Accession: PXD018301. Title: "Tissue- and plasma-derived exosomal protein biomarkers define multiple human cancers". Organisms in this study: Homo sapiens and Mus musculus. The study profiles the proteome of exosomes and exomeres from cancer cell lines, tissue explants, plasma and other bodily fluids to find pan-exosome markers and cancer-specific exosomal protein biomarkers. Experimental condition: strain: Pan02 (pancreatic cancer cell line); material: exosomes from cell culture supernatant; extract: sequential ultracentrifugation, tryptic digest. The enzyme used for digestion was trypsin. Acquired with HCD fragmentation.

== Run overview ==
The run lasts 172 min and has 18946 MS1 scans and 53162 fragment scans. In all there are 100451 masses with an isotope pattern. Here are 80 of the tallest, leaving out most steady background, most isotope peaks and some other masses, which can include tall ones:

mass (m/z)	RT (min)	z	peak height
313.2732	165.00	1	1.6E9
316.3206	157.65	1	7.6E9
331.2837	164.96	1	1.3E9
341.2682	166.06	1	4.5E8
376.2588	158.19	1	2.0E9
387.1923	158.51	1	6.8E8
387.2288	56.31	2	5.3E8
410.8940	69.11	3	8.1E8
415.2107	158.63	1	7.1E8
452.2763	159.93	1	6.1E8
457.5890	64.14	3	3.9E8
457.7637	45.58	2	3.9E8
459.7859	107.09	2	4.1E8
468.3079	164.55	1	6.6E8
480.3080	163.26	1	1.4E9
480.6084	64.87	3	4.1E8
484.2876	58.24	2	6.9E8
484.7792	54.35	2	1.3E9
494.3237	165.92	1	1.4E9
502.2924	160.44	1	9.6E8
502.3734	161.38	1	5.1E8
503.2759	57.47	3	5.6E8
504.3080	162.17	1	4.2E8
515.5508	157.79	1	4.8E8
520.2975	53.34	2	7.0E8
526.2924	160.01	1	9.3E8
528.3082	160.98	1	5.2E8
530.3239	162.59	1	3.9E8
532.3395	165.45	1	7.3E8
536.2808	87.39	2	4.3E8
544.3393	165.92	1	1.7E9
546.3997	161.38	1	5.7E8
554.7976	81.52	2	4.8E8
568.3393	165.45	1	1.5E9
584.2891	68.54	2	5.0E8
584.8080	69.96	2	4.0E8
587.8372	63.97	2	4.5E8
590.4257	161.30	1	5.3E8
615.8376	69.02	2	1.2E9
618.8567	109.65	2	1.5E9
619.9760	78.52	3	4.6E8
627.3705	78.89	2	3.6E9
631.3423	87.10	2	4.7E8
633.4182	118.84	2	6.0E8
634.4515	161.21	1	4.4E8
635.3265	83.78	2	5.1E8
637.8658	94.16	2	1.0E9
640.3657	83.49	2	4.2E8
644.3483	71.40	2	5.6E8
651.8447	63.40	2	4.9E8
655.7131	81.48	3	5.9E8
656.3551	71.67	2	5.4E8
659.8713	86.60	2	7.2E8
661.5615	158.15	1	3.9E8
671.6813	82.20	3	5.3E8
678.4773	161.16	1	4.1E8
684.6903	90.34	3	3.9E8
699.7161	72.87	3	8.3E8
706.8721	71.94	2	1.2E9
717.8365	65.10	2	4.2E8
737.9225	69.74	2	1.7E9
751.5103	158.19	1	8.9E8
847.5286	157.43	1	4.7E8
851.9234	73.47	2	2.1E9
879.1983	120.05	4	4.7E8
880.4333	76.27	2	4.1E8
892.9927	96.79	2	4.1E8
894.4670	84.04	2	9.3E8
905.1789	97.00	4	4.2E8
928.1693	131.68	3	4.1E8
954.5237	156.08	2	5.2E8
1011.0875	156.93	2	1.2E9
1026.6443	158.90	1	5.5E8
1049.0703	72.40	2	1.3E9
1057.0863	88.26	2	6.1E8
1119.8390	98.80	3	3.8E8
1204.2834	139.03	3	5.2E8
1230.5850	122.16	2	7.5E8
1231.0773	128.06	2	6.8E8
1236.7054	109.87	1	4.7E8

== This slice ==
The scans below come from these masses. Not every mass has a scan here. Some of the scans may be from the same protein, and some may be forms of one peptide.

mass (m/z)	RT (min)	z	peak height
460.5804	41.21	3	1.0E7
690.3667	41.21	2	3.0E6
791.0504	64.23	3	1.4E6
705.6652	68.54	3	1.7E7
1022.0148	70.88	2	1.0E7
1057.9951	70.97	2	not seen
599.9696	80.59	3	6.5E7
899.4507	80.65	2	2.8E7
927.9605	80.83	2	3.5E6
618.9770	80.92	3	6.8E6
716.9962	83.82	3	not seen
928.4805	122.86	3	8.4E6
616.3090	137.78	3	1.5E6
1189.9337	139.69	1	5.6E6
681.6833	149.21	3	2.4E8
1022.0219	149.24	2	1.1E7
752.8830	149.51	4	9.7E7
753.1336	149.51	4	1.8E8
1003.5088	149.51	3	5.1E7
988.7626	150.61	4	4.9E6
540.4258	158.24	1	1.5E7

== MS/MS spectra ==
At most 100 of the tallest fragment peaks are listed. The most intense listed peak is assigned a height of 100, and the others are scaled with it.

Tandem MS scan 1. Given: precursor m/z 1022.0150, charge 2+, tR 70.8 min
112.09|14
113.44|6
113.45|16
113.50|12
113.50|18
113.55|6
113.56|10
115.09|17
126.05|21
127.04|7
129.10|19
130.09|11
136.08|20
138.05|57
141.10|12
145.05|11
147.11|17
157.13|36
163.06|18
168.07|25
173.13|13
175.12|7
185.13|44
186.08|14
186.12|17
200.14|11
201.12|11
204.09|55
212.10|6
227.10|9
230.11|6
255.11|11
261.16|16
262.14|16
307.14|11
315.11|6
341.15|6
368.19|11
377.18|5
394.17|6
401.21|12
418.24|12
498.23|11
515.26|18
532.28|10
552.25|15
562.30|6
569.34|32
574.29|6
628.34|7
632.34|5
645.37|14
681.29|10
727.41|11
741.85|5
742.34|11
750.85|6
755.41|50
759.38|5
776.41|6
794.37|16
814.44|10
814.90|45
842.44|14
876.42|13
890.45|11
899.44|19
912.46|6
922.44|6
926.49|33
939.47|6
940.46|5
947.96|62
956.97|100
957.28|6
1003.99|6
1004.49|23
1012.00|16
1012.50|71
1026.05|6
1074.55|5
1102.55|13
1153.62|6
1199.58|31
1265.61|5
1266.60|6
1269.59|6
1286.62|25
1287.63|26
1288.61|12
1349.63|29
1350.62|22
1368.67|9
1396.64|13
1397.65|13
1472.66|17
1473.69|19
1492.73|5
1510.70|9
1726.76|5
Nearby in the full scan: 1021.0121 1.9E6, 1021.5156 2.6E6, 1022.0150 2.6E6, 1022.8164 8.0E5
Fragment matches: 147.11 = y1+ | 262.14 = y2+ | 418.24 = y3+ | 532.28 = y4+ | 645.37 = y5+ | 776.41 = y6+ | 939.47 = y7+ | 1199.58 = y9+ | 1286.62 = y10+ | 1472.66 = y12+ | 814.90 = y13++ | 185.13 = b2+ | 569.34 = b5+ | 755.41 = b7+ | 842.44 = b8+ | 1102.55 = b10+ | 1265.61 = b11+ | 1396.64 = b12+ | 890.45 = b15++ | 947.96 = b16++ | 129.10 = y1-H2O+ | 130.09 = y1-NH3+ | 401.21 = y3-NH3+ | 515.26 = y4-NH3+ | 628.34 = y5-NH3+ | 759.38 = y6-NH3+ | 922.44 = y7-NH3+ | 1269.59 = y10-NH3+ | 1397.65 = y11-H2O+ | 1726.76 = y14-NH3+ | 1492.73 = b13-NH3+ | 157.13 = a2+ | 727.41 = a7+ | 814.44 = a8+ | 1074.55 = a10+ | 1012.00 = prec-H2O++ | 1012.50 = prec-NH3++ | 112.09 = immonium R-NH3 | 136.08 = immonium Y | 1266.60 = b11+ 13C | 1287.63 = y10+ 13C
Best candidate: ALLDRGESPYYMLNRDK as its M+2 isotope 99%

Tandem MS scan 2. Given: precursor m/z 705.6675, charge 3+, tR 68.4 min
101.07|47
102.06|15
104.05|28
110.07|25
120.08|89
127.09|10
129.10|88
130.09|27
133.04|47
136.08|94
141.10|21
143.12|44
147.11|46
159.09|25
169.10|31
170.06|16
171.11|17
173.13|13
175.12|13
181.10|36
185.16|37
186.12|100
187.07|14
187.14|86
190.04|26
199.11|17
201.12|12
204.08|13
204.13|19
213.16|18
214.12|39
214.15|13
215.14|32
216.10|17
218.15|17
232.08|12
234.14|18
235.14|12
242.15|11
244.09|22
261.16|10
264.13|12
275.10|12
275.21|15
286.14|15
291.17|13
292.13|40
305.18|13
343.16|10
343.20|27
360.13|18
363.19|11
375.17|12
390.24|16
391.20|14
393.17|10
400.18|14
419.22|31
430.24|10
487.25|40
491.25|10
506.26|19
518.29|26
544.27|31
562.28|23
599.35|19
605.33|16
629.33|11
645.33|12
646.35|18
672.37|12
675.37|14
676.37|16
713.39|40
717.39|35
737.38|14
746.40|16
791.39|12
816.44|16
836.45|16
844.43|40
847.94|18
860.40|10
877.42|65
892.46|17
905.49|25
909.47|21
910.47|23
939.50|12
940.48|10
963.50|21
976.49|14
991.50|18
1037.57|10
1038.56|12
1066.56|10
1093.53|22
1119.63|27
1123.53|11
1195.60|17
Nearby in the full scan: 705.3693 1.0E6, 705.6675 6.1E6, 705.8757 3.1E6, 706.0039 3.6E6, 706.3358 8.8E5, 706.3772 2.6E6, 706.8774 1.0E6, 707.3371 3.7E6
Fragment matches: 147.11 = y1+ | 234.14 = y2+ | 305.18 = y3+ | 419.22 = y4+ | 518.29 = y5+ | 646.35 = y6+ | 717.39 = y7+ | 877.42 = y8+ | 976.49 = y9+ | 215.14 = b2+ | 343.20 = b3+ | 506.26 = b4+ | 605.33 = b5+ | 676.37 = b6+ | 791.39 = b7+ | 129.10 = y1-H2O+ | 130.09 = y1-NH3+ | 629.33 = y6-NH3+ | 187.14 = a2+ | 286.14 = internal VAD | 360.13 = internal C(+57.02)AQ | 391.20 = internal QYV | 101.07 = immonium Q | 133.04 = immonium C(cam) | 136.08 = immonium Y
Best candidate: TLQYVADSC(+57.02)TVC(+57.02)AQVNASK 99%

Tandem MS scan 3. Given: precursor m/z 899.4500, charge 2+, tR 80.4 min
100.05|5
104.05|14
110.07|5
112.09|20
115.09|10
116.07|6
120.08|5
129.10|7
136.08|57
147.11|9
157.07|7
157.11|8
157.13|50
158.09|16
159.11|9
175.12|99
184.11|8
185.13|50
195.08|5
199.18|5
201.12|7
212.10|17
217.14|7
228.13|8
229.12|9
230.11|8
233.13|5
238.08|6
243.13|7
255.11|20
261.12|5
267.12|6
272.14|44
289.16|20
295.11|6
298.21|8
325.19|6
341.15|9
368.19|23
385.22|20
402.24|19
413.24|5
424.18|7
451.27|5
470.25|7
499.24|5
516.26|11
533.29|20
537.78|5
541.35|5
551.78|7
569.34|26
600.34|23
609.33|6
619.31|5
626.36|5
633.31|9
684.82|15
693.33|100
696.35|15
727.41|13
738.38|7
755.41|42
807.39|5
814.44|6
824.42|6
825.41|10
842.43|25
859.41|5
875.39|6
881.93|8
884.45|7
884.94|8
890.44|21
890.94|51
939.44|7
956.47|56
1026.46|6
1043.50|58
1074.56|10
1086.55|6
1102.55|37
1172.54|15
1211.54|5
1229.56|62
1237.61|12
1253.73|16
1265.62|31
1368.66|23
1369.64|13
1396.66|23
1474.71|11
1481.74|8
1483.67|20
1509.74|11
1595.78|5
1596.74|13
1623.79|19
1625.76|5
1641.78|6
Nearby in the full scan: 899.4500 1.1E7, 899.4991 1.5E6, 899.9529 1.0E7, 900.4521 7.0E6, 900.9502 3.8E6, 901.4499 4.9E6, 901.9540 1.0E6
Fragment matches: 175.12 = y1+ | 289.16 = y2+ | 402.24 = y3+ | 533.29 = y4+ | 696.35 = y5+ | 859.41 = y6+ | 956.47 = y7+ | 1043.50 = y8+ | 1172.54 = y9+ | 1229.56 = y10+ | 693.33 = y11++ | 807.39 = y13++ | 185.13 = b2+ | 298.21 = b3+ | 413.24 = b4+ | 569.34 = b5+ | 626.36 = b6+ | 755.41 = b7+ | 842.43 = b8+ | 470.25 = b9++ | 1102.55 = b10+ | 551.78 = b10++ | 1265.62 = b11+ | 633.31 = b11++ | 1396.66 = b12+ | 1509.74 = b13+ | 1623.79 = b14+ | 157.11 = y1-H2O+ | 158.09 = y1-NH3+ | 272.14 = y2-NH3+ | 385.22 = y3-NH3+ | 516.26 = y4-NH3+ | 939.44 = y7-NH3+ | 1026.46 = y8-NH3+ | 1211.54 = y10-H2O+ | 684.82 = y11-NH3++ | 1483.67 = y12-NH3+ | 1596.74 = y13-NH3+ | 609.33 = b6-NH3+ | 738.38 = b7-NH3+ | 824.42 = b8-H2O+ | 825.41 = b8-NH3+ | 157.13 = a2+ | 541.35 = a5+ | 727.41 = a7+ | 814.44 = a8+ | 1074.56 = a10+ | 1237.61 = a11+ | 1368.66 = a12+ | 1481.74 = a13+ | 1595.78 = a14+ | 890.44 = prec-H2O++ | 890.94 = prec-NH3++ | 201.12 = internal LD-CO | 228.13 = internal LN | 229.12 = internal LD | 233.13 = internal PY-CO | 261.12 = internal PY | 267.12 = internal YM-CO | 295.11 = internal YM | 424.18 = internal PYY | 104.05 = immonium M | 112.09 = immonium R-NH3 | 136.08 = immonium Y
Best candidate: ALLDRGESPYYMLNR 99%

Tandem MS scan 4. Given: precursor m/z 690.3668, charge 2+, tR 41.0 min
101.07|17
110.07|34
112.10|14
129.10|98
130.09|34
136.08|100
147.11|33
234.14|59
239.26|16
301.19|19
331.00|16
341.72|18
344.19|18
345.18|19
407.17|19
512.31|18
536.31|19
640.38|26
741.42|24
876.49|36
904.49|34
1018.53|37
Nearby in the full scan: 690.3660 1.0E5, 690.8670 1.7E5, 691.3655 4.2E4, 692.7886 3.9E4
Fragment matches: 147.11 = y1+ | 234.14 = y2+ | 512.31 = b4+ | 640.38 = b6+ | 741.42 = b7+ | 904.49 = b8+ | 1018.53 = b9+ | 129.10 = y1-H2O+ | 130.09 = y1-NH3+ | 344.19 = y3-H2O+ | 345.18 = y3-NH3+ | 101.07 = immonium Q | 136.08 = immonium Y
Best candidate: LRELGATYNQSK 99%

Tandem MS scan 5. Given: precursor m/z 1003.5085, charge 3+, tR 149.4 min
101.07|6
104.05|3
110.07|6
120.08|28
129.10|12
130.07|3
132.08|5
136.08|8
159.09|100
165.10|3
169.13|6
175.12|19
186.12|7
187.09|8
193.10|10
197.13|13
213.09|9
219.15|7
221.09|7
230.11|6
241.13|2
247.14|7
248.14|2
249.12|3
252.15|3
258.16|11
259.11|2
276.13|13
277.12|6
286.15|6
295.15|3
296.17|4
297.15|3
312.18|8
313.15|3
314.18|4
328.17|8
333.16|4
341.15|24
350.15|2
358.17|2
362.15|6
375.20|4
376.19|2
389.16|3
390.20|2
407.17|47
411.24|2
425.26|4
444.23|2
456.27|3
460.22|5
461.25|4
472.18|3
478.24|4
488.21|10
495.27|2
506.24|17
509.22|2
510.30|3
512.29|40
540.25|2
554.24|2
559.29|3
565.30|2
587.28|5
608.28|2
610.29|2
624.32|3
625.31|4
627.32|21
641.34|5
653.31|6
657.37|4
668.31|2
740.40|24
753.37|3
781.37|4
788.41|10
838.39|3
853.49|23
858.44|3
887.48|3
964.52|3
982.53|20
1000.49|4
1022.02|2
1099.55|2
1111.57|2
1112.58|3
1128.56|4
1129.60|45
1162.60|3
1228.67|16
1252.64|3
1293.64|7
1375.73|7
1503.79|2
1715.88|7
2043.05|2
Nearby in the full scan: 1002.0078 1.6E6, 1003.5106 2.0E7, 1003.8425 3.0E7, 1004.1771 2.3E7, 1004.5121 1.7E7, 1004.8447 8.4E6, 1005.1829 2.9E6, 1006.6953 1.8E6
Fragment matches: 175.12 = y1+ | 312.18 = y2+ | 425.26 = y3+ | 512.29 = y4+ | 627.32 = y5+ | 740.40 = y6+ | 853.49 = y7+ | 982.53 = y8+ | 1129.60 = y9+ | 565.30 = y9++ | 1228.67 = y10+ | 1375.73 = y11+ | 1503.79 = y12+ | 1715.88 = y14+ | 858.44 = y14++ | 1022.02 = y17++ | 221.09 = b2+ | 407.17 = b3+ | 506.24 = b4+ | 653.31 = b5+ | 781.37 = b6+ | 838.39 = b7+ | 1162.60 = b10+ | 1293.64 = b11+ | 753.37 = b13++ | 295.15 = y2-NH3+ | 495.27 = y4-NH3+ | 610.29 = y5-NH3+ | 964.52 = y8-H2O+ | 1112.58 = y9-NH3+ | 193.10 = a2+ | 478.24 = a4+ | 625.31 = a5+ | 169.13 = internal PV-CO | 186.12 = internal GK | 197.13 = internal PV | 213.09 = internal PD | 219.15 = internal VF-CO | 247.14 = internal VF | 248.14 = internal FQ-CO | 249.12 = internal FE-CO | 258.16 = internal WV-CO | 259.11 = internal FE-H2O | 276.13 = internal FQ | 277.12 = internal FE | 286.15 = internal WV | 314.18 = internal QGK | 328.17 = internal PVM | 333.16 = internal FQG | 341.15 = internal PDQ | 350.15 = internal YW | 375.20 = internal VFQ | 376.19 = internal VFE | 390.20 = internal FEL | 456.27 = internal KPVM | 461.25 = internal FQGK | 472.18 = internal MPDQ | 488.21 = internal PDQF | 540.25 = internal PVMPD | 587.28 = internal PDQFV | 668.31 = internal PVMPDQ | 101.07 = immonium Q | 104.05 = immonium M | 110.07 = immonium H | 120.08 = immonium F | 136.08 = immonium Y | 159.09 = immonium W
Best candidate: GYWVFQGKPVMPDQFVFELLDSLHR 99%

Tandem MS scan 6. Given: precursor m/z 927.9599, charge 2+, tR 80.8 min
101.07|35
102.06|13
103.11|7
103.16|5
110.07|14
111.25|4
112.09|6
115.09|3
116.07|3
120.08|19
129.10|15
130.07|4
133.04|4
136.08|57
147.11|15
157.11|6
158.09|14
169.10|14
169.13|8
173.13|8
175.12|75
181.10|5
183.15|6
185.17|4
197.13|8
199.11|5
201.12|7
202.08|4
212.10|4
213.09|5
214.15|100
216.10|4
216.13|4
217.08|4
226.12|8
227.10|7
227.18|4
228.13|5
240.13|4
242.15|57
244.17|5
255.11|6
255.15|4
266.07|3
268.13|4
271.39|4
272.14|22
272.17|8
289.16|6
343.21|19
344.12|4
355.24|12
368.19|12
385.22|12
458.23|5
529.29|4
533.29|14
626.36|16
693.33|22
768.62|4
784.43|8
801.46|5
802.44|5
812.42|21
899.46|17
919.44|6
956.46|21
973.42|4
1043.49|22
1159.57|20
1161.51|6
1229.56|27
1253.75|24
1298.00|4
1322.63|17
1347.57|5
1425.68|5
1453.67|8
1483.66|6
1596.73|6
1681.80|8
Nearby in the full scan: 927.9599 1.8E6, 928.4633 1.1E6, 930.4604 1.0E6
Compared with scan 3, the neutral mass is about 57.02 Da heavier. Recurring here: scan 3's y1+, y2+, y4+, y7+, y8+, y10+ and y11++. Shifted by that mass: scan 3's b2+ to 242.15, b3+ to 355.24, b5+ to 626.36, b7+ to 812.42, b8+ to 899.46.
Fragment matches: 175.12 = y1+ | 289.16 = y2+ | 533.29 = y4+ | 956.46 = y7+ | 1043.49 = y8+ | 1229.56 = y10+ | 693.33 = y11++ | 242.15 = b2+ | 355.24 = b3+ | 626.36 = b5+ | 812.42 = b7+ | 899.46 = b8+ | 1159.57 = b10+ | 1322.63 = b11+ | 1453.67 = b12+ | 157.11 = y1-H2O+ | 158.09 = y1-NH3+ | 272.14 = y2-NH3+ | 385.22 = y3-NH3+ | 1483.66 = y12-NH3+ | 1596.73 = y13-NH3+ | 101.07 = a1+ | 214.15 = a2+ | 784.43 = a7+ | 1425.68 = a12+ | 919.44 = prec-NH3++ | 217.08 = internal ES | 227.18 = internal LL | 228.13 = internal LN | 102.06 = immonium E | 112.09 = immonium R-NH3 | 136.08 = immonium Y
Best candidate: (+57.02)-ALLDRGESPYYMLNR 70%

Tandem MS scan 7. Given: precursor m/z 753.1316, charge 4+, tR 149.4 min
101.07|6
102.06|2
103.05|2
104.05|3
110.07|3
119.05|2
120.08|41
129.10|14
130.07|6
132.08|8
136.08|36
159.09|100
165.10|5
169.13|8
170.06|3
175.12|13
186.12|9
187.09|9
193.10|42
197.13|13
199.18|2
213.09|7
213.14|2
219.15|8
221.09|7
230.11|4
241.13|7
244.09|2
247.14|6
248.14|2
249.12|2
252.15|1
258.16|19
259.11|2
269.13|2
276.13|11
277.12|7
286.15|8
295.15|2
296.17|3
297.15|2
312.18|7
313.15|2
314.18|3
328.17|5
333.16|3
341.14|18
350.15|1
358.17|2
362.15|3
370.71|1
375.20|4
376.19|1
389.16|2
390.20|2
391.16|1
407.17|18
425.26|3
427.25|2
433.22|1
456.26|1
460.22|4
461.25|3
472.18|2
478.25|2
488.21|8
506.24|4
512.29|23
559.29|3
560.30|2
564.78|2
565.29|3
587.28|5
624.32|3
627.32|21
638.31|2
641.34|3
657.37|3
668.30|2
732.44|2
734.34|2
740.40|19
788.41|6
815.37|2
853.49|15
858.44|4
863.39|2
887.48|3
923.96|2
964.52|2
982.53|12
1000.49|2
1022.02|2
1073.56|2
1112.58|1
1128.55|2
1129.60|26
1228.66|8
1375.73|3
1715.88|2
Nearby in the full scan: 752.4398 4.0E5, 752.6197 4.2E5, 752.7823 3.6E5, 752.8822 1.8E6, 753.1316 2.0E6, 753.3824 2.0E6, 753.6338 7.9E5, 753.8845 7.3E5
Fragment matches: 175.12 = y1+ | 312.18 = y2+ | 425.26 = y3+ | 512.29 = y4+ | 627.32 = y5+ | 740.40 = y6+ | 370.71 = y6++ | 853.49 = y7+ | 982.53 = y8+ | 1129.60 = y9+ | 1228.66 = y10+ | 1375.73 = y11+ | 1715.88 = y14+ | 858.44 = y14++ | 923.96 = y15++ | 1022.02 = y17++ | 221.09 = b2+ | 407.17 = b3+ | 506.24 = b4+ | 295.15 = y2-NH3+ | 248.14 = y4-NH3++ | 964.52 = y8-H2O+ | 1112.58 = y9-NH3+ | 389.16 = b3-H2O+ | 193.10 = a2+ | 478.25 = a4+ | 169.13 = internal PV-CO | 186.12 = internal GK | 197.13 = internal PV | 213.09 = internal PD | 219.15 = internal VF-CO | 244.09 = internal DQ | 247.14 = internal VF | 249.12 = internal FE-CO | 258.16 = internal WV-CO | 259.11 = internal FE-H2O | 276.13 = internal FQ | 277.12 = internal FE | 286.15 = internal WV | 314.18 = internal QGK | 328.17 = internal PVM | 333.16 = internal FQG | 341.14 = internal PDQ | 350.15 = internal YW | 375.20 = internal VFQ | 376.19 = internal VFE | 390.20 = internal FEL | 391.16 = internal DQF | 433.22 = internal WVF | 456.26 = internal KPVM | 472.18 = internal MPDQ | 488.21 = internal PDQF | 587.28 = internal PDQFV | 668.30 = internal PVMPDQ | 101.07 = immonium Q | 102.06 = immonium E | 104.05 = immonium M | 110.07 = immonium H | 120.08 = immonium F | 136.08 = immonium Y | 159.09 = immonium W
Best candidate: GYWVFQGKPVMPDQFVFELLDSLHR as its M+1 isotope 90%; alternatively GYWVFQ(+0.98)GKPVMPDQFVFELLDSLHR 5%

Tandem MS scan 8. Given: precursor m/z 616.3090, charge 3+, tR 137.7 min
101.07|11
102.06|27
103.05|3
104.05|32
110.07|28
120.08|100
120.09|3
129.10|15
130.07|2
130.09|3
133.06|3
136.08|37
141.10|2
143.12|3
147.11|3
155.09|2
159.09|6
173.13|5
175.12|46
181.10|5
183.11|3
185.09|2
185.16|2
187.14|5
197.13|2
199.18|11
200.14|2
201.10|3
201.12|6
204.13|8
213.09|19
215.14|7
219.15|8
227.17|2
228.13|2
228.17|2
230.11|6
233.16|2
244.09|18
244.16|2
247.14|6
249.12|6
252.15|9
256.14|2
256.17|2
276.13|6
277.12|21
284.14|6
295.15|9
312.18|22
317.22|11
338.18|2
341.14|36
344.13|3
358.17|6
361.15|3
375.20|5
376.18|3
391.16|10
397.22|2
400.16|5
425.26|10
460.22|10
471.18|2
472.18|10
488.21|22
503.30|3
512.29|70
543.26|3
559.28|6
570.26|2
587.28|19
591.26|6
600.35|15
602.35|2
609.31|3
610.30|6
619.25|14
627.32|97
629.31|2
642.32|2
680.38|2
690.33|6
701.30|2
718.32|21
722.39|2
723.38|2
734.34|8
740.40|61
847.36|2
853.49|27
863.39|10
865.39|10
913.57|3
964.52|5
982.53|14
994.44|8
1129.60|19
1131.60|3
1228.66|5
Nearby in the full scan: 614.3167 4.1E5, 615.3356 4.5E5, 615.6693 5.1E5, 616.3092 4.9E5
Compared with scan 5, this peptide measures about 1161.60 Da lighter. The peaks in common include scan 5's y3+, y4+, y5+, y6+, y7+, y8+, y9+ and y10+.
Fragment matches: 175.12 = y1+ | 312.18 = y2+ | 425.26 = y3+ | 512.29 = y4+ | 627.32 = y5+ | 740.40 = y6+ | 853.49 = y7+ | 982.53 = y8+ | 1129.60 = y9+ | 1228.66 = y10+ | 344.13 = b3+ | 472.18 = b4+ | 619.25 = b5+ | 718.32 = b6+ | 865.39 = b7+ | 994.44 = b8+ | 295.15 = y2-NH3+ | 609.31 = y5-H2O+ | 722.39 = y6-H2O+ | 723.38 = y6-NH3+ | 964.52 = y8-H2O+ | 701.30 = b6-NH3+ | 201.10 = a2+ | 591.26 = a5+ | 690.33 = a6+ | 173.13 = internal SL-CO | 183.11 = internal SL-H2O | 185.09 = internal PD-CO | 199.18 = internal LL-CO | 201.12 = internal SL | 213.09 = internal PD | 219.15 = internal FV-CO | 227.17 = internal LL | 244.09 = internal DQ | 247.14 = internal FV | 249.12 = internal FE-CO | 276.13 = internal QF | 277.12 = internal FE | 338.18 = internal SLH | 341.14 = internal PDQ | 358.17 = internal VFE-H2O | 375.20 = internal QFV | 376.18 = internal VFE | 391.16 = internal DQF | 488.21 = internal PDQF | 587.28 = internal PDQFV | 101.07 = immonium Q | 102.06 = immonium E | 104.05 = immonium M | 110.07 = immonium H | 120.08 = immonium F
Best candidate: MPDQFVFELLDSLHR 99%

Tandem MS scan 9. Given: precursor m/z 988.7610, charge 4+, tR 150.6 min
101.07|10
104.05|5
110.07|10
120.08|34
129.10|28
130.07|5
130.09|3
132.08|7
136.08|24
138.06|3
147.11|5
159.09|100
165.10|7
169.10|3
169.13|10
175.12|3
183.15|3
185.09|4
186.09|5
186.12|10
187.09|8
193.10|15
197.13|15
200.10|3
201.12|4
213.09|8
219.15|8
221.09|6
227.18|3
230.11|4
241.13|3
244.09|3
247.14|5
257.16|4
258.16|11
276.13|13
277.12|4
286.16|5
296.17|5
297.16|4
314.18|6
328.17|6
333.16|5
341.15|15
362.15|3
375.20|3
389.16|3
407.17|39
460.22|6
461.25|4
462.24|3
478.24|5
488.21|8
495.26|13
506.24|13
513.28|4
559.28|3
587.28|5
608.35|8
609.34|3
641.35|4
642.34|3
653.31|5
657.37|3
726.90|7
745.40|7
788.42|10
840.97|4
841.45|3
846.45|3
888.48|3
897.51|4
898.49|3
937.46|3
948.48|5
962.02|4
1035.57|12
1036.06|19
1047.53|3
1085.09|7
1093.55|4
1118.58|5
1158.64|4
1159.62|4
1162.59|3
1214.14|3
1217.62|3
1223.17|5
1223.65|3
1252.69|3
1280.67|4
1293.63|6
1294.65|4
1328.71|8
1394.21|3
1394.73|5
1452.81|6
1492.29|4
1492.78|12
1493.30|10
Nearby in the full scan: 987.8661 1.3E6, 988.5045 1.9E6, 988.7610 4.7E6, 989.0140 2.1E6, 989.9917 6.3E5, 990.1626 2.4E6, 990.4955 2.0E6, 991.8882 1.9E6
Fragment matches: 147.11 = y1+ | 495.26 = y4+ | 608.35 = y5+ | 745.40 = y6+ | 846.45 = y7+ | 1252.69 = y10+ | 1452.81 = y12+ | 726.90 = y12++ | 840.97 = y14++ | 897.51 = y15++ | 962.02 = y16++ | 1035.57 = y17++ | 1085.09 = y18++ | 1158.64 = y19++ | 1328.71 = y22++ | 1394.21 = y23++ | 1492.29 = y25++ | 221.09 = b2+ | 407.17 = b3+ | 506.24 = b4+ | 653.31 = b5+ | 1162.59 = b10+ | 1293.63 = b11+ | 129.10 = y1-H2O+ | 130.09 = y1-NH3+ | 257.16 = y2-H2O+ | 888.48 = y15-H2O++ | 1214.14 = y20-NH3++ | 389.16 = b3-H2O+ | 948.48 = b8-H2O+ | 193.10 = a2+ | 478.24 = a4+ | 169.13 = internal PV-CO | 185.09 = internal PD-CO | 186.09 = internal QG | 186.12 = internal GK | 197.13 = internal PV | 201.12 = internal SL | 213.09 = internal PD | 219.15 = internal VF-CO | 227.18 = internal LL | 244.09 = internal DQ | 247.14 = internal VF | 276.13 = internal FQ | 286.16 = internal WV | 314.18 = internal QGK | 328.17 = internal PVM | 333.16 = internal FQG | 341.15 = internal PDQ | 375.20 = internal VFQ | 461.25 = internal FQGK | 488.21 = internal PDQF | 587.28 = internal PDQFV | 101.07 = immonium Q | 104.05 = immonium M | 110.07 = immonium H | 120.08 = immonium F | 136.08 = immonium Y | 159.09 = immonium W | 1036.06 = y17++ 13C | 1492.78 = y25++ 13C
Best candidate: GYWVFQGKPVMPDQFVFELLDSLHRLTHLGYQK as its M+3 isotope 85%; alternatively GYWVFQGKPVMPDQ(+0.98)FVFELLDSLHRLTHLGYQK as its M+2 isotope 10%

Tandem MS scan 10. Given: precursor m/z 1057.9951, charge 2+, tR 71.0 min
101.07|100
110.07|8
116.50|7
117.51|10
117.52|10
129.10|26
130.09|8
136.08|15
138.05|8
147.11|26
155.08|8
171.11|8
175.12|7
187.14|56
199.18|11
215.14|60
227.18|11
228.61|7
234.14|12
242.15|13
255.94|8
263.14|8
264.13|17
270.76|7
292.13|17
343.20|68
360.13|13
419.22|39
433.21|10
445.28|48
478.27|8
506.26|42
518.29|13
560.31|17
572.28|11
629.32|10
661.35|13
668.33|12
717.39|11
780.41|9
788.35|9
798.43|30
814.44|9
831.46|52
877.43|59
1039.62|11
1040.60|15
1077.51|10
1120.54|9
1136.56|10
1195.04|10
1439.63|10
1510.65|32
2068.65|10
The same neutral mass as scan 2, at another charge, but 3 min later. Shared peaks include that scan's b3+, b4+, y1+, y2+, y4+, y5+, y7+ and y8+.
Fragment matches: 147.11 = y1+ | 234.14 = y2+ | 419.22 = y4+ | 518.29 = y5+ | 717.39 = y7+ | 877.43 = y8+ | 1439.63 = y13+ | 1510.65 = y14+ | 215.14 = b2+ | 343.20 = b3+ | 506.26 = b4+ | 129.10 = y1-H2O+ | 130.09 = y1-NH3+ | 629.32 = y6-NH3+ | 187.14 = a2+ | 478.27 = a4+ | 171.11 = internal VA | 242.15 = internal LQ | 263.14 = internal YV | 264.13 = internal QY-CO | 292.13 = internal QY | 360.13 = internal C(+57.02)AQ | 101.07 = immonium Q | 136.08 = immonium Y
Best candidate: TLQYVADSC(+57.02)TVC(+57.02)AQVNASK 99%

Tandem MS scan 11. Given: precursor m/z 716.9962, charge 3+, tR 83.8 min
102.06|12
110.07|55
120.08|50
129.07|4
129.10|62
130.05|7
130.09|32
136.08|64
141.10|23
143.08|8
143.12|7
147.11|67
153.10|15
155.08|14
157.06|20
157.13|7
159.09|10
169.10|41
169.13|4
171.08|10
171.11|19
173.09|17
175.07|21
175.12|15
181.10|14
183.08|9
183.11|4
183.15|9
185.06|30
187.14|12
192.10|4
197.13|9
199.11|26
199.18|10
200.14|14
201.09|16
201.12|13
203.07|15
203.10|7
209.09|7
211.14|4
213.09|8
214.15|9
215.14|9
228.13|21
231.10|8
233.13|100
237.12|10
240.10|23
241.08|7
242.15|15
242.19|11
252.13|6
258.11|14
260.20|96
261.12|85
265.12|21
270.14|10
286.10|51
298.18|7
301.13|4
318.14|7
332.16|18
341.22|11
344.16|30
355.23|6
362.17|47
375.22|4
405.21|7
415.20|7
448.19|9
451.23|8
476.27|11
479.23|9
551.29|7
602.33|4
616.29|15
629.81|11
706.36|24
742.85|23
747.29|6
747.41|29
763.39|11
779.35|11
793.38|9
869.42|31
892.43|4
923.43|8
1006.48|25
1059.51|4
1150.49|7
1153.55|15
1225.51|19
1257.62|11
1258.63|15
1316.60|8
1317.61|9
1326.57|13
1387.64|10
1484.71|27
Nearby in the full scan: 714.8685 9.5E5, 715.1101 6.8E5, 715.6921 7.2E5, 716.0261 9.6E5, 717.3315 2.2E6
Fragment matches: 147.11 = y1+ | 260.20 = y2+ | 375.22 = y3+ | 476.27 = y4+ | 706.36 = y6+ | 869.42 = y7+ | 1006.48 = y8+ | 1153.55 = y9+ | 1316.60 = y10+ | 1387.64 = y11+ | 1484.71 = y12+ | 742.85 = y12++ | 793.38 = y13++ | 923.43 = y15++ | 203.07 = b2+ | 129.10 = y1-H2O+ | 130.09 = y1-NH3+ | 242.19 = y2-H2O+ | 185.06 = b2-H2O+ | 286.10 = b3-H2O+ | 175.07 = a2+ | 252.13 = internal TPA-H2O | 270.14 = internal TPA | 332.16 = internal PAY | 344.16 = internal TPY-H2O | 362.17 = internal TPY | 448.19 = internal YFH | 479.23 = internal PAYF | 616.29 = internal PAYFH | 779.35 = internal PAYFHY | 102.06 = immonium E | 110.07 = immonium H | 120.08 = immonium F | 136.08 = immonium Y | 1317.61 = y10+ 13C
Best candidate: DSTPYTPAYFHYTETDLK 99%

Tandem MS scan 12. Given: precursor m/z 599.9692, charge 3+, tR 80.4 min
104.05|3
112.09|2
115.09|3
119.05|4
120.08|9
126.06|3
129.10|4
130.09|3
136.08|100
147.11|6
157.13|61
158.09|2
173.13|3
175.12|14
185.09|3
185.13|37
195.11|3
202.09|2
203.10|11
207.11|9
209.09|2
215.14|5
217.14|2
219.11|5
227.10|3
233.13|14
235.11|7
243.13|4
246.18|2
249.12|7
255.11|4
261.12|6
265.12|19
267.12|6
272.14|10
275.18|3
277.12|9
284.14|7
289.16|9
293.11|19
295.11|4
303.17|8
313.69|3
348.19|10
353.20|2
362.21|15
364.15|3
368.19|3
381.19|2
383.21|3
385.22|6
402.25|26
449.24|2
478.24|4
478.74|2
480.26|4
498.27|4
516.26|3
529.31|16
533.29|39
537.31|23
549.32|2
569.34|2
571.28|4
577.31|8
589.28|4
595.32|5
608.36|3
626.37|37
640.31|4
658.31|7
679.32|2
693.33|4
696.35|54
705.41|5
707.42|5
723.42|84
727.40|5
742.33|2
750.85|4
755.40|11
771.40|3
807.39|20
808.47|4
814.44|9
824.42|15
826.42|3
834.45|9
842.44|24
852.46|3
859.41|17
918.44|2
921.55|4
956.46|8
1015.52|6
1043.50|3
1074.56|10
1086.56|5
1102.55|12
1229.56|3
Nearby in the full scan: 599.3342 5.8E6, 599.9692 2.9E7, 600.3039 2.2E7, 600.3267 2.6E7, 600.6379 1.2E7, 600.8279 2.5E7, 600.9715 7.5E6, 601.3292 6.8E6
The same neutral mass as scan 3, in a different charge state and at about the same time. The peaks in common include that scan's y4+, y5+, y6+, y7+, y8+, y10+, y11++ and y13++.
Fragment matches: 175.12 = y1+ | 289.16 = y2+ | 402.25 = y3+ | 533.29 = y4+ | 696.35 = y5+ | 859.41 = y6+ | 956.46 = y7+ | 478.74 = y7++ | 1043.50 = y8+ | 1229.56 = y10+ | 693.33 = y11++ | 750.85 = y12++ | 807.39 = y13++ | 185.13 = b2+ | 569.34 = b5+ | 626.37 = b6+ | 313.69 = b6++ | 755.40 = b7+ | 842.44 = b8+ | 1102.55 = b10+ | 158.09 = y1-NH3+ | 272.14 = y2-NH3+ | 385.22 = y3-NH3+ | 516.26 = y4-NH3+ | 679.32 = y5-NH3+ | 608.36 = b6-H2O+ | 824.42 = b8-H2O+ | 157.13 = a2+ | 727.40 = a7+ | 814.44 = a8+ | 1074.56 = a10+ | 185.09 = internal SP | 233.13 = internal PY-CO | 261.12 = internal PY | 267.12 = internal YM-CO | 295.11 = internal YM | 104.05 = immonium M | 112.09 = immonium R-NH3 | 136.08 = immonium Y
Best candidate: ALLDRGESPYYMLNR 99%

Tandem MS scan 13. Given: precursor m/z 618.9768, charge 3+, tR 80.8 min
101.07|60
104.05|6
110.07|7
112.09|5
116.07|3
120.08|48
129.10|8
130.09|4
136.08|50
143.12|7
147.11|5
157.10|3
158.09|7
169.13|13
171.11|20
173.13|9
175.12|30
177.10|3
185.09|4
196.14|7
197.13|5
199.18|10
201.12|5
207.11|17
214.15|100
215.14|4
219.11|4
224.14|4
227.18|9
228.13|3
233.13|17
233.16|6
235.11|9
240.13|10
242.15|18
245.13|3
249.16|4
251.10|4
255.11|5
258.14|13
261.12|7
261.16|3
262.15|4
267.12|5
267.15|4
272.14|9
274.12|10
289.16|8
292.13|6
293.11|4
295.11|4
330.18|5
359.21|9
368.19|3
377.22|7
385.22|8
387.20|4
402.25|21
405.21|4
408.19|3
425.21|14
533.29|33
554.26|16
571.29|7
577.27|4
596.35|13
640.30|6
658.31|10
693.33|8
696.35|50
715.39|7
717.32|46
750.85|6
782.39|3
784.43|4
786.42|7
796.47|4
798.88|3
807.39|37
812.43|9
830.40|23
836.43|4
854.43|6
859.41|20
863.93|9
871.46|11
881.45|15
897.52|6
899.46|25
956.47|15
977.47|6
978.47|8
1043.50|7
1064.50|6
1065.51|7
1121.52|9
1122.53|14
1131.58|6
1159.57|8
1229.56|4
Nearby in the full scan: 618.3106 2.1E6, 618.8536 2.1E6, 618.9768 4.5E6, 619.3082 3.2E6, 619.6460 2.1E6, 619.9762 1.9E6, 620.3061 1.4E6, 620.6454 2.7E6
Compared with scan 12, this peptide measures about 57.02 Da heavier. Recurring here: that scan's y5+, y6+, y7+, y8+, y10+, y11++, y12++ and y13++. Moved by the same mass: scan 12's b2+ to 242.15, b7+ to 812.43, b8+ to 899.46, b10+ to 1159.57.
Fragment matches: 175.12 = y1+ | 289.16 = y2+ | 402.25 = y3+ | 533.29 = y4+ | 267.15 = y4++ | 696.35 = y5+ | 859.41 = y6+ | 956.47 = y7+ | 1043.50 = y8+ | 1229.56 = y10+ | 693.33 = y11++ | 750.85 = y12++ | 807.39 = y13++ | 863.93 = y14++ | 242.15 = b2+ | 812.43 = b7+ | 899.46 = b8+ | 1159.57 = b10+ | 158.09 = y1-NH3+ | 272.14 = y2-NH3+ | 385.22 = y3-NH3+ | 798.88 = y13-NH3++ | 224.14 = b2-H2O+ | 881.45 = b8-H2O+ | 571.29 = b10-H2O++ | 101.07 = a1+ | 214.15 = a2+ | 784.43 = a7+ | 871.46 = a8+ | 1131.58 = a10+ | 157.10 = internal SP-CO | 185.09 = internal SP | 199.18 = internal LL-CO | 227.18 = internal LL | 228.13 = internal LN | 233.13 = internal PY-CO | 261.12 = internal PY | 267.12 = internal YM-CO | 295.11 = internal YM | 104.05 = immonium M | 112.09 = immonium R-NH3 | 136.08 = immonium Y
Best candidate: (+57.02)-ALLDRGESPYYMLNR 85%

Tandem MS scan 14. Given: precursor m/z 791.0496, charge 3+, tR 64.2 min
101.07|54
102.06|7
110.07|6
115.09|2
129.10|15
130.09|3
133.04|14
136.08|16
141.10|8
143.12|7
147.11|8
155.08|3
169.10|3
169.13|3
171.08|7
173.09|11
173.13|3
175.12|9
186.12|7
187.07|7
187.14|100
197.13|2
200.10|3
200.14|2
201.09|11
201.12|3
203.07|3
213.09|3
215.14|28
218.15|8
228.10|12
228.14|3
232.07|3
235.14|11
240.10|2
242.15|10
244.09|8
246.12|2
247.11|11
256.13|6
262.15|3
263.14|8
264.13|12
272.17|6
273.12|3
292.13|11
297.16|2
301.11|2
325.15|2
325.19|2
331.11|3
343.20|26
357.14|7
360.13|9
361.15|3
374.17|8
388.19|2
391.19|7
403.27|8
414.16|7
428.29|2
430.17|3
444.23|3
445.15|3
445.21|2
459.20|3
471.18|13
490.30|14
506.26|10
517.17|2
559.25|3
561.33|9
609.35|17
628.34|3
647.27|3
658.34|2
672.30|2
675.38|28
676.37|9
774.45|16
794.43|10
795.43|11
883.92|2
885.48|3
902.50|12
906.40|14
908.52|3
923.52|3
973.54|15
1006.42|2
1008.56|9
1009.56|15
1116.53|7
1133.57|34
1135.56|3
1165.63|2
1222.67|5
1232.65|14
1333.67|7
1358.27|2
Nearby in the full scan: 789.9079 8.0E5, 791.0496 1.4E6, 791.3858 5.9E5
Relative to scan 2, the neutral mass is about 256.15 Da heavier. The peaks in common include that scan's b2+, b3+, b4+, b6+ and y1+. Moved by the same mass: scan 2's y2+ to 490.30 (y4+ here), y3+ to 561.33 (y5+ here), y4+ to 675.38 (y6+ here), y5+ to 774.45 (y7+ here), y6+ to 902.50 (y8+ here).
Fragment matches: 147.11 = y1+ | 218.15 = y2+ | 403.27 = y3+ | 490.30 = y4+ | 561.33 = y5+ | 675.38 = y6+ | 774.45 = y7+ | 902.50 = y8+ | 973.54 = y9+ | 1133.57 = y10+ | 1232.65 = y11+ | 1333.67 = y12+ | 883.92 = y16++ | 1135.56 = y20++ | 215.14 = b2+ | 343.20 = b3+ | 506.26 = b4+ | 676.37 = b6+ | 129.10 = y1-H2O+ | 130.09 = y1-NH3+ | 200.14 = y2-H2O+ | 201.12 = y2-NH3+ | 885.48 = y8-NH3+ | 1116.53 = y10-NH3+ | 658.34 = y12-H2O++ | 197.13 = b2-H2O+ | 325.19 = b3-H2O+ | 187.14 = a2+ | 187.07 = internal AD | 200.10 = internal AQ | 203.07 = internal DS | 228.14 = internal QV | 232.07 = internal C(+57.02)A | 235.14 = internal YV-CO | 242.15 = internal LQ | 263.14 = internal YV | 264.13 = internal QY-CO | 273.12 = internal NAS | 292.13 = internal QY | 360.13 = internal C(+57.02)AQ | 459.20 = internal VC(+57.02)AQ | 101.07 = immonium Q | 133.04 = immonium C(cam) | 136.08 = immonium Y
Best candidate: TLQYVADSC(+57.02)TVC(+57.02)AQVNASK(+57.02)AK 90%

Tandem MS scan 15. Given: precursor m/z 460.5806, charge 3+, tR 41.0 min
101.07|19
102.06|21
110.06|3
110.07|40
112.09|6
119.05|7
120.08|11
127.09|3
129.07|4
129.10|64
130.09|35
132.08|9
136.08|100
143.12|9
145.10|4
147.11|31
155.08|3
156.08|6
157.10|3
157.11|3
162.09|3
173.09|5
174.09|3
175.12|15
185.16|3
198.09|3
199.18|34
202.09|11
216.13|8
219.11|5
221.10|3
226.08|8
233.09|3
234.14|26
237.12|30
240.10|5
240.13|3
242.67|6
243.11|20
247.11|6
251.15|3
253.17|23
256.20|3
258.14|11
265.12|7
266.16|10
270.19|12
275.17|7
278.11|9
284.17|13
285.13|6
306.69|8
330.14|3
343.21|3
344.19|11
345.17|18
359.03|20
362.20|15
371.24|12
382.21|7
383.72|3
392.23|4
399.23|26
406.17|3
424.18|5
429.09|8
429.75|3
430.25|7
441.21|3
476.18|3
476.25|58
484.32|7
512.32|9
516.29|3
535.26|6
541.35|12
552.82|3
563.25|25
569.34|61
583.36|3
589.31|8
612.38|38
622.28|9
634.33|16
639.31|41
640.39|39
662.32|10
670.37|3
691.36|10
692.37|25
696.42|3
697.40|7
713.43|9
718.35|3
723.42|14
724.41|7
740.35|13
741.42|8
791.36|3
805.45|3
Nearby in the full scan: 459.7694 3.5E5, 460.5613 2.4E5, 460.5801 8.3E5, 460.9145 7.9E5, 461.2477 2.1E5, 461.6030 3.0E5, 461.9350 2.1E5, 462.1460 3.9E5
The same neutral mass as scan 4, at another charge and at about the same time. The peaks in common include that scan's b4+, b7+, y1+ and y2+.
Fragment matches: 147.11 = y1+ | 234.14 = y2+ | 362.20 = y3+ | 476.25 = y4+ | 639.31 = y5+ | 740.35 = y6+ | 270.19 = b2+ | 399.23 = b3+ | 512.32 = b4+ | 569.34 = b5+ | 741.42 = b7+ | 129.10 = y1-H2O+ | 130.09 = y1-NH3+ | 216.13 = y2-H2O+ | 344.19 = y3-H2O+ | 345.17 = y3-NH3+ | 173.09 = y3-NH3++ | 622.28 = y5-NH3+ | 253.17 = b2-NH3+ | 127.09 = b2-NH3++ | 382.21 = b3-NH3+ | 371.24 = a3+ | 484.32 = a4+ | 541.35 = a5+ | 713.43 = a7+ | 129.07 = internal GA | 237.12 = internal TY-CO | 243.11 = internal NQ | 247.11 = internal TY-H2O | 265.12 = internal TY | 278.11 = internal YN | 330.14 = internal NQS | 406.17 = internal YNQ | 101.07 = immonium Q | 102.06 = immonium E | 112.09 = immonium R-NH3 | 136.08 = immonium Y
Best candidate: LRELGATYNQSK 99%

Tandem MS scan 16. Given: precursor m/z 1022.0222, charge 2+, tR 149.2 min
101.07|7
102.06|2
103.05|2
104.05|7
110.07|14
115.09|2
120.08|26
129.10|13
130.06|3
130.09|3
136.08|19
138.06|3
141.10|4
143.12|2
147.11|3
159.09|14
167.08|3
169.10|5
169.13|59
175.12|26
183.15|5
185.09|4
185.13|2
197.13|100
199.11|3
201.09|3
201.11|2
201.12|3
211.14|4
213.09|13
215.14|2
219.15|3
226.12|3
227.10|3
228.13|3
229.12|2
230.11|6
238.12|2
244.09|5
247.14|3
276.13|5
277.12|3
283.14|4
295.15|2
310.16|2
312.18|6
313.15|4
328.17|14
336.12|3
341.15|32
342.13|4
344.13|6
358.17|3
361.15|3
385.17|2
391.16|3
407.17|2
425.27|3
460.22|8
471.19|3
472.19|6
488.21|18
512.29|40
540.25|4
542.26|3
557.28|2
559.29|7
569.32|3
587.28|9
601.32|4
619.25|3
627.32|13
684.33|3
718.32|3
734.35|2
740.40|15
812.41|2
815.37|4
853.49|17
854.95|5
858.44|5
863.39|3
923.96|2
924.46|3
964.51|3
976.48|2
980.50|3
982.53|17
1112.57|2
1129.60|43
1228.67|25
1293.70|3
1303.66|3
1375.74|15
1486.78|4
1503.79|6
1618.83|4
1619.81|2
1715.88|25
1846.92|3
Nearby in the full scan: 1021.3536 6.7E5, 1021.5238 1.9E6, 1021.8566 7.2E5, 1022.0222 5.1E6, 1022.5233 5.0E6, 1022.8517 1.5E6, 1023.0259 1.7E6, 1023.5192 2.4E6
Relative to scan 8, this peptide measures about 196.12 Da heavier. Recurring here: scan 8's y2+, y4+, y5+, y6+, y7+, y8+, y9+ and y10+. Moved by the same mass: scan 8's b3+ to 540.25 (b5+ here), b5+ to 815.37 (b7+ here).
Fragment matches: 175.12 = y1+ | 312.18 = y2+ | 512.29 = y4+ | 627.32 = y5+ | 740.40 = y6+ | 853.49 = y7+ | 982.53 = y8+ | 1129.60 = y9+ | 1228.67 = y10+ | 1375.74 = y11+ | 1503.79 = y12+ | 1618.83 = y13+ | 1715.88 = y14+ | 858.44 = y14++ | 1846.92 = y15+ | 923.96 = y15++ | 197.13 = b2+ | 328.17 = b3+ | 540.25 = b5+ | 815.37 = b7+ | 295.15 = y2-NH3+ | 964.51 = y8-H2O+ | 1112.57 = y9-NH3+ | 1486.78 = y12-NH3+ | 310.16 = b3-H2O+ | 169.13 = a2+ | 185.09 = internal PD-CO | 201.12 = internal SL | 213.09 = internal PD | 219.15 = internal FV-CO | 229.12 = internal LD | 244.09 = internal DQ | 247.14 = internal FV | 276.13 = internal QF | 341.15 = internal PDQ | 344.13 = internal MPD | 391.16 = internal DQF | 472.19 = internal MPDQ | 488.21 = internal PDQF | 587.28 = internal PDQFV | 734.35 = internal PDQFVF | 101.07 = immonium Q | 102.06 = immonium E | 104.05 = immonium M | 110.07 = immonium H | 120.08 = immonium F | 924.46 = y15++ 13C
Best candidate: PVMPDQFVFELLDSLHR 99%

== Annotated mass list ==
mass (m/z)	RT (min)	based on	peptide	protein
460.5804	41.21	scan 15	LRELGATYNQSK	Gag-Pol polyprotein (A0A240FAT1)
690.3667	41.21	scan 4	LRELGATYNQSK	Gag-Pol polyprotein (A0A240FAT1)
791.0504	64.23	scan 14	TLQYVADSC(+57.02)TVC(+57.02)AQVNASK(+57.02)AK	Gag-Pol polyprotein (A0A240FAT1)
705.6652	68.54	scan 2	TLQYVADSC(+57.02)TVC(+57.02)AQVNASK	Gag-Pol polyprotein (A0A240FAT1)
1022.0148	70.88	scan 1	ALLDRGESPYYMLNRDK as its M+2 isotope	Gag-Pol polyprotein (A0A240FAT1)
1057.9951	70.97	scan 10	TLQYVADSC(+57.02)TVC(+57.02)AQVNASK	Gag-Pol polyprotein (A0A240FAT1)
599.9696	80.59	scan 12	ALLDRGESPYYMLNR	Gag-Pol polyprotein (A0A240FAT1)
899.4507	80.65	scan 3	ALLDRGESPYYMLNR	Gag-Pol polyprotein (A0A240FAT1)
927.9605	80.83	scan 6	(+57.02)-ALLDRGESPYYMLNR (uncertain)	Gag-Pol polyprotein (A0A240FAT1), if the peptide is right
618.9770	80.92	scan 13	(+57.02)-ALLDRGESPYYMLNR	Gag-Pol polyprotein (A0A240FAT1)
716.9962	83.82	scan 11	DSTPYTPAYFHYTETDLK	Gag-Pol polyprotein (A0A240FAT1)
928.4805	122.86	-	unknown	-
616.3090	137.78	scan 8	MPDQFVFELLDSLHR	Gag-Pol polyprotein (A0A240FAT1)
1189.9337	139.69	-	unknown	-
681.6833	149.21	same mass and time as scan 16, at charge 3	PVMPDQFVFELLDSLHR	Gag-Pol polyprotein (A0A240FAT1)
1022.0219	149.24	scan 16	PVMPDQFVFELLDSLHR	Gag-Pol polyprotein (A0A240FAT1)
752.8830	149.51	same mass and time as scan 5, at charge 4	GYWVFQGKPVMPDQFVFELLDSLHR	Gag-Pol polyprotein (A0A240FAT1)
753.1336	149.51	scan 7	GYWVFQGKPVMPDQFVFELLDSLHR as its M+1 isotope	Gag-Pol polyprotein (A0A240FAT1)
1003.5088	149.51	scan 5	GYWVFQGKPVMPDQFVFELLDSLHR	Gag-Pol polyprotein (A0A240FAT1)
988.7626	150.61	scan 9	GYWVFQGKPVMPDQFVFELLDSLHRLTHLGYQK as its M+3 isotope	Gag-Pol polyprotein (A0A240FAT1)
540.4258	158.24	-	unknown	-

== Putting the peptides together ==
- Scans 1, 2, 3, 4, 5, 7, 8, 9, 10, 11, 12, 13, 14, 15 and 16: 10 peptides of Gag-Pol polyprotein (A0A240FAT1). These scans cover residues 1332-1349, 1351-1395 and 1398-1435 of its 1734 residues. Scan 6 may belong here too.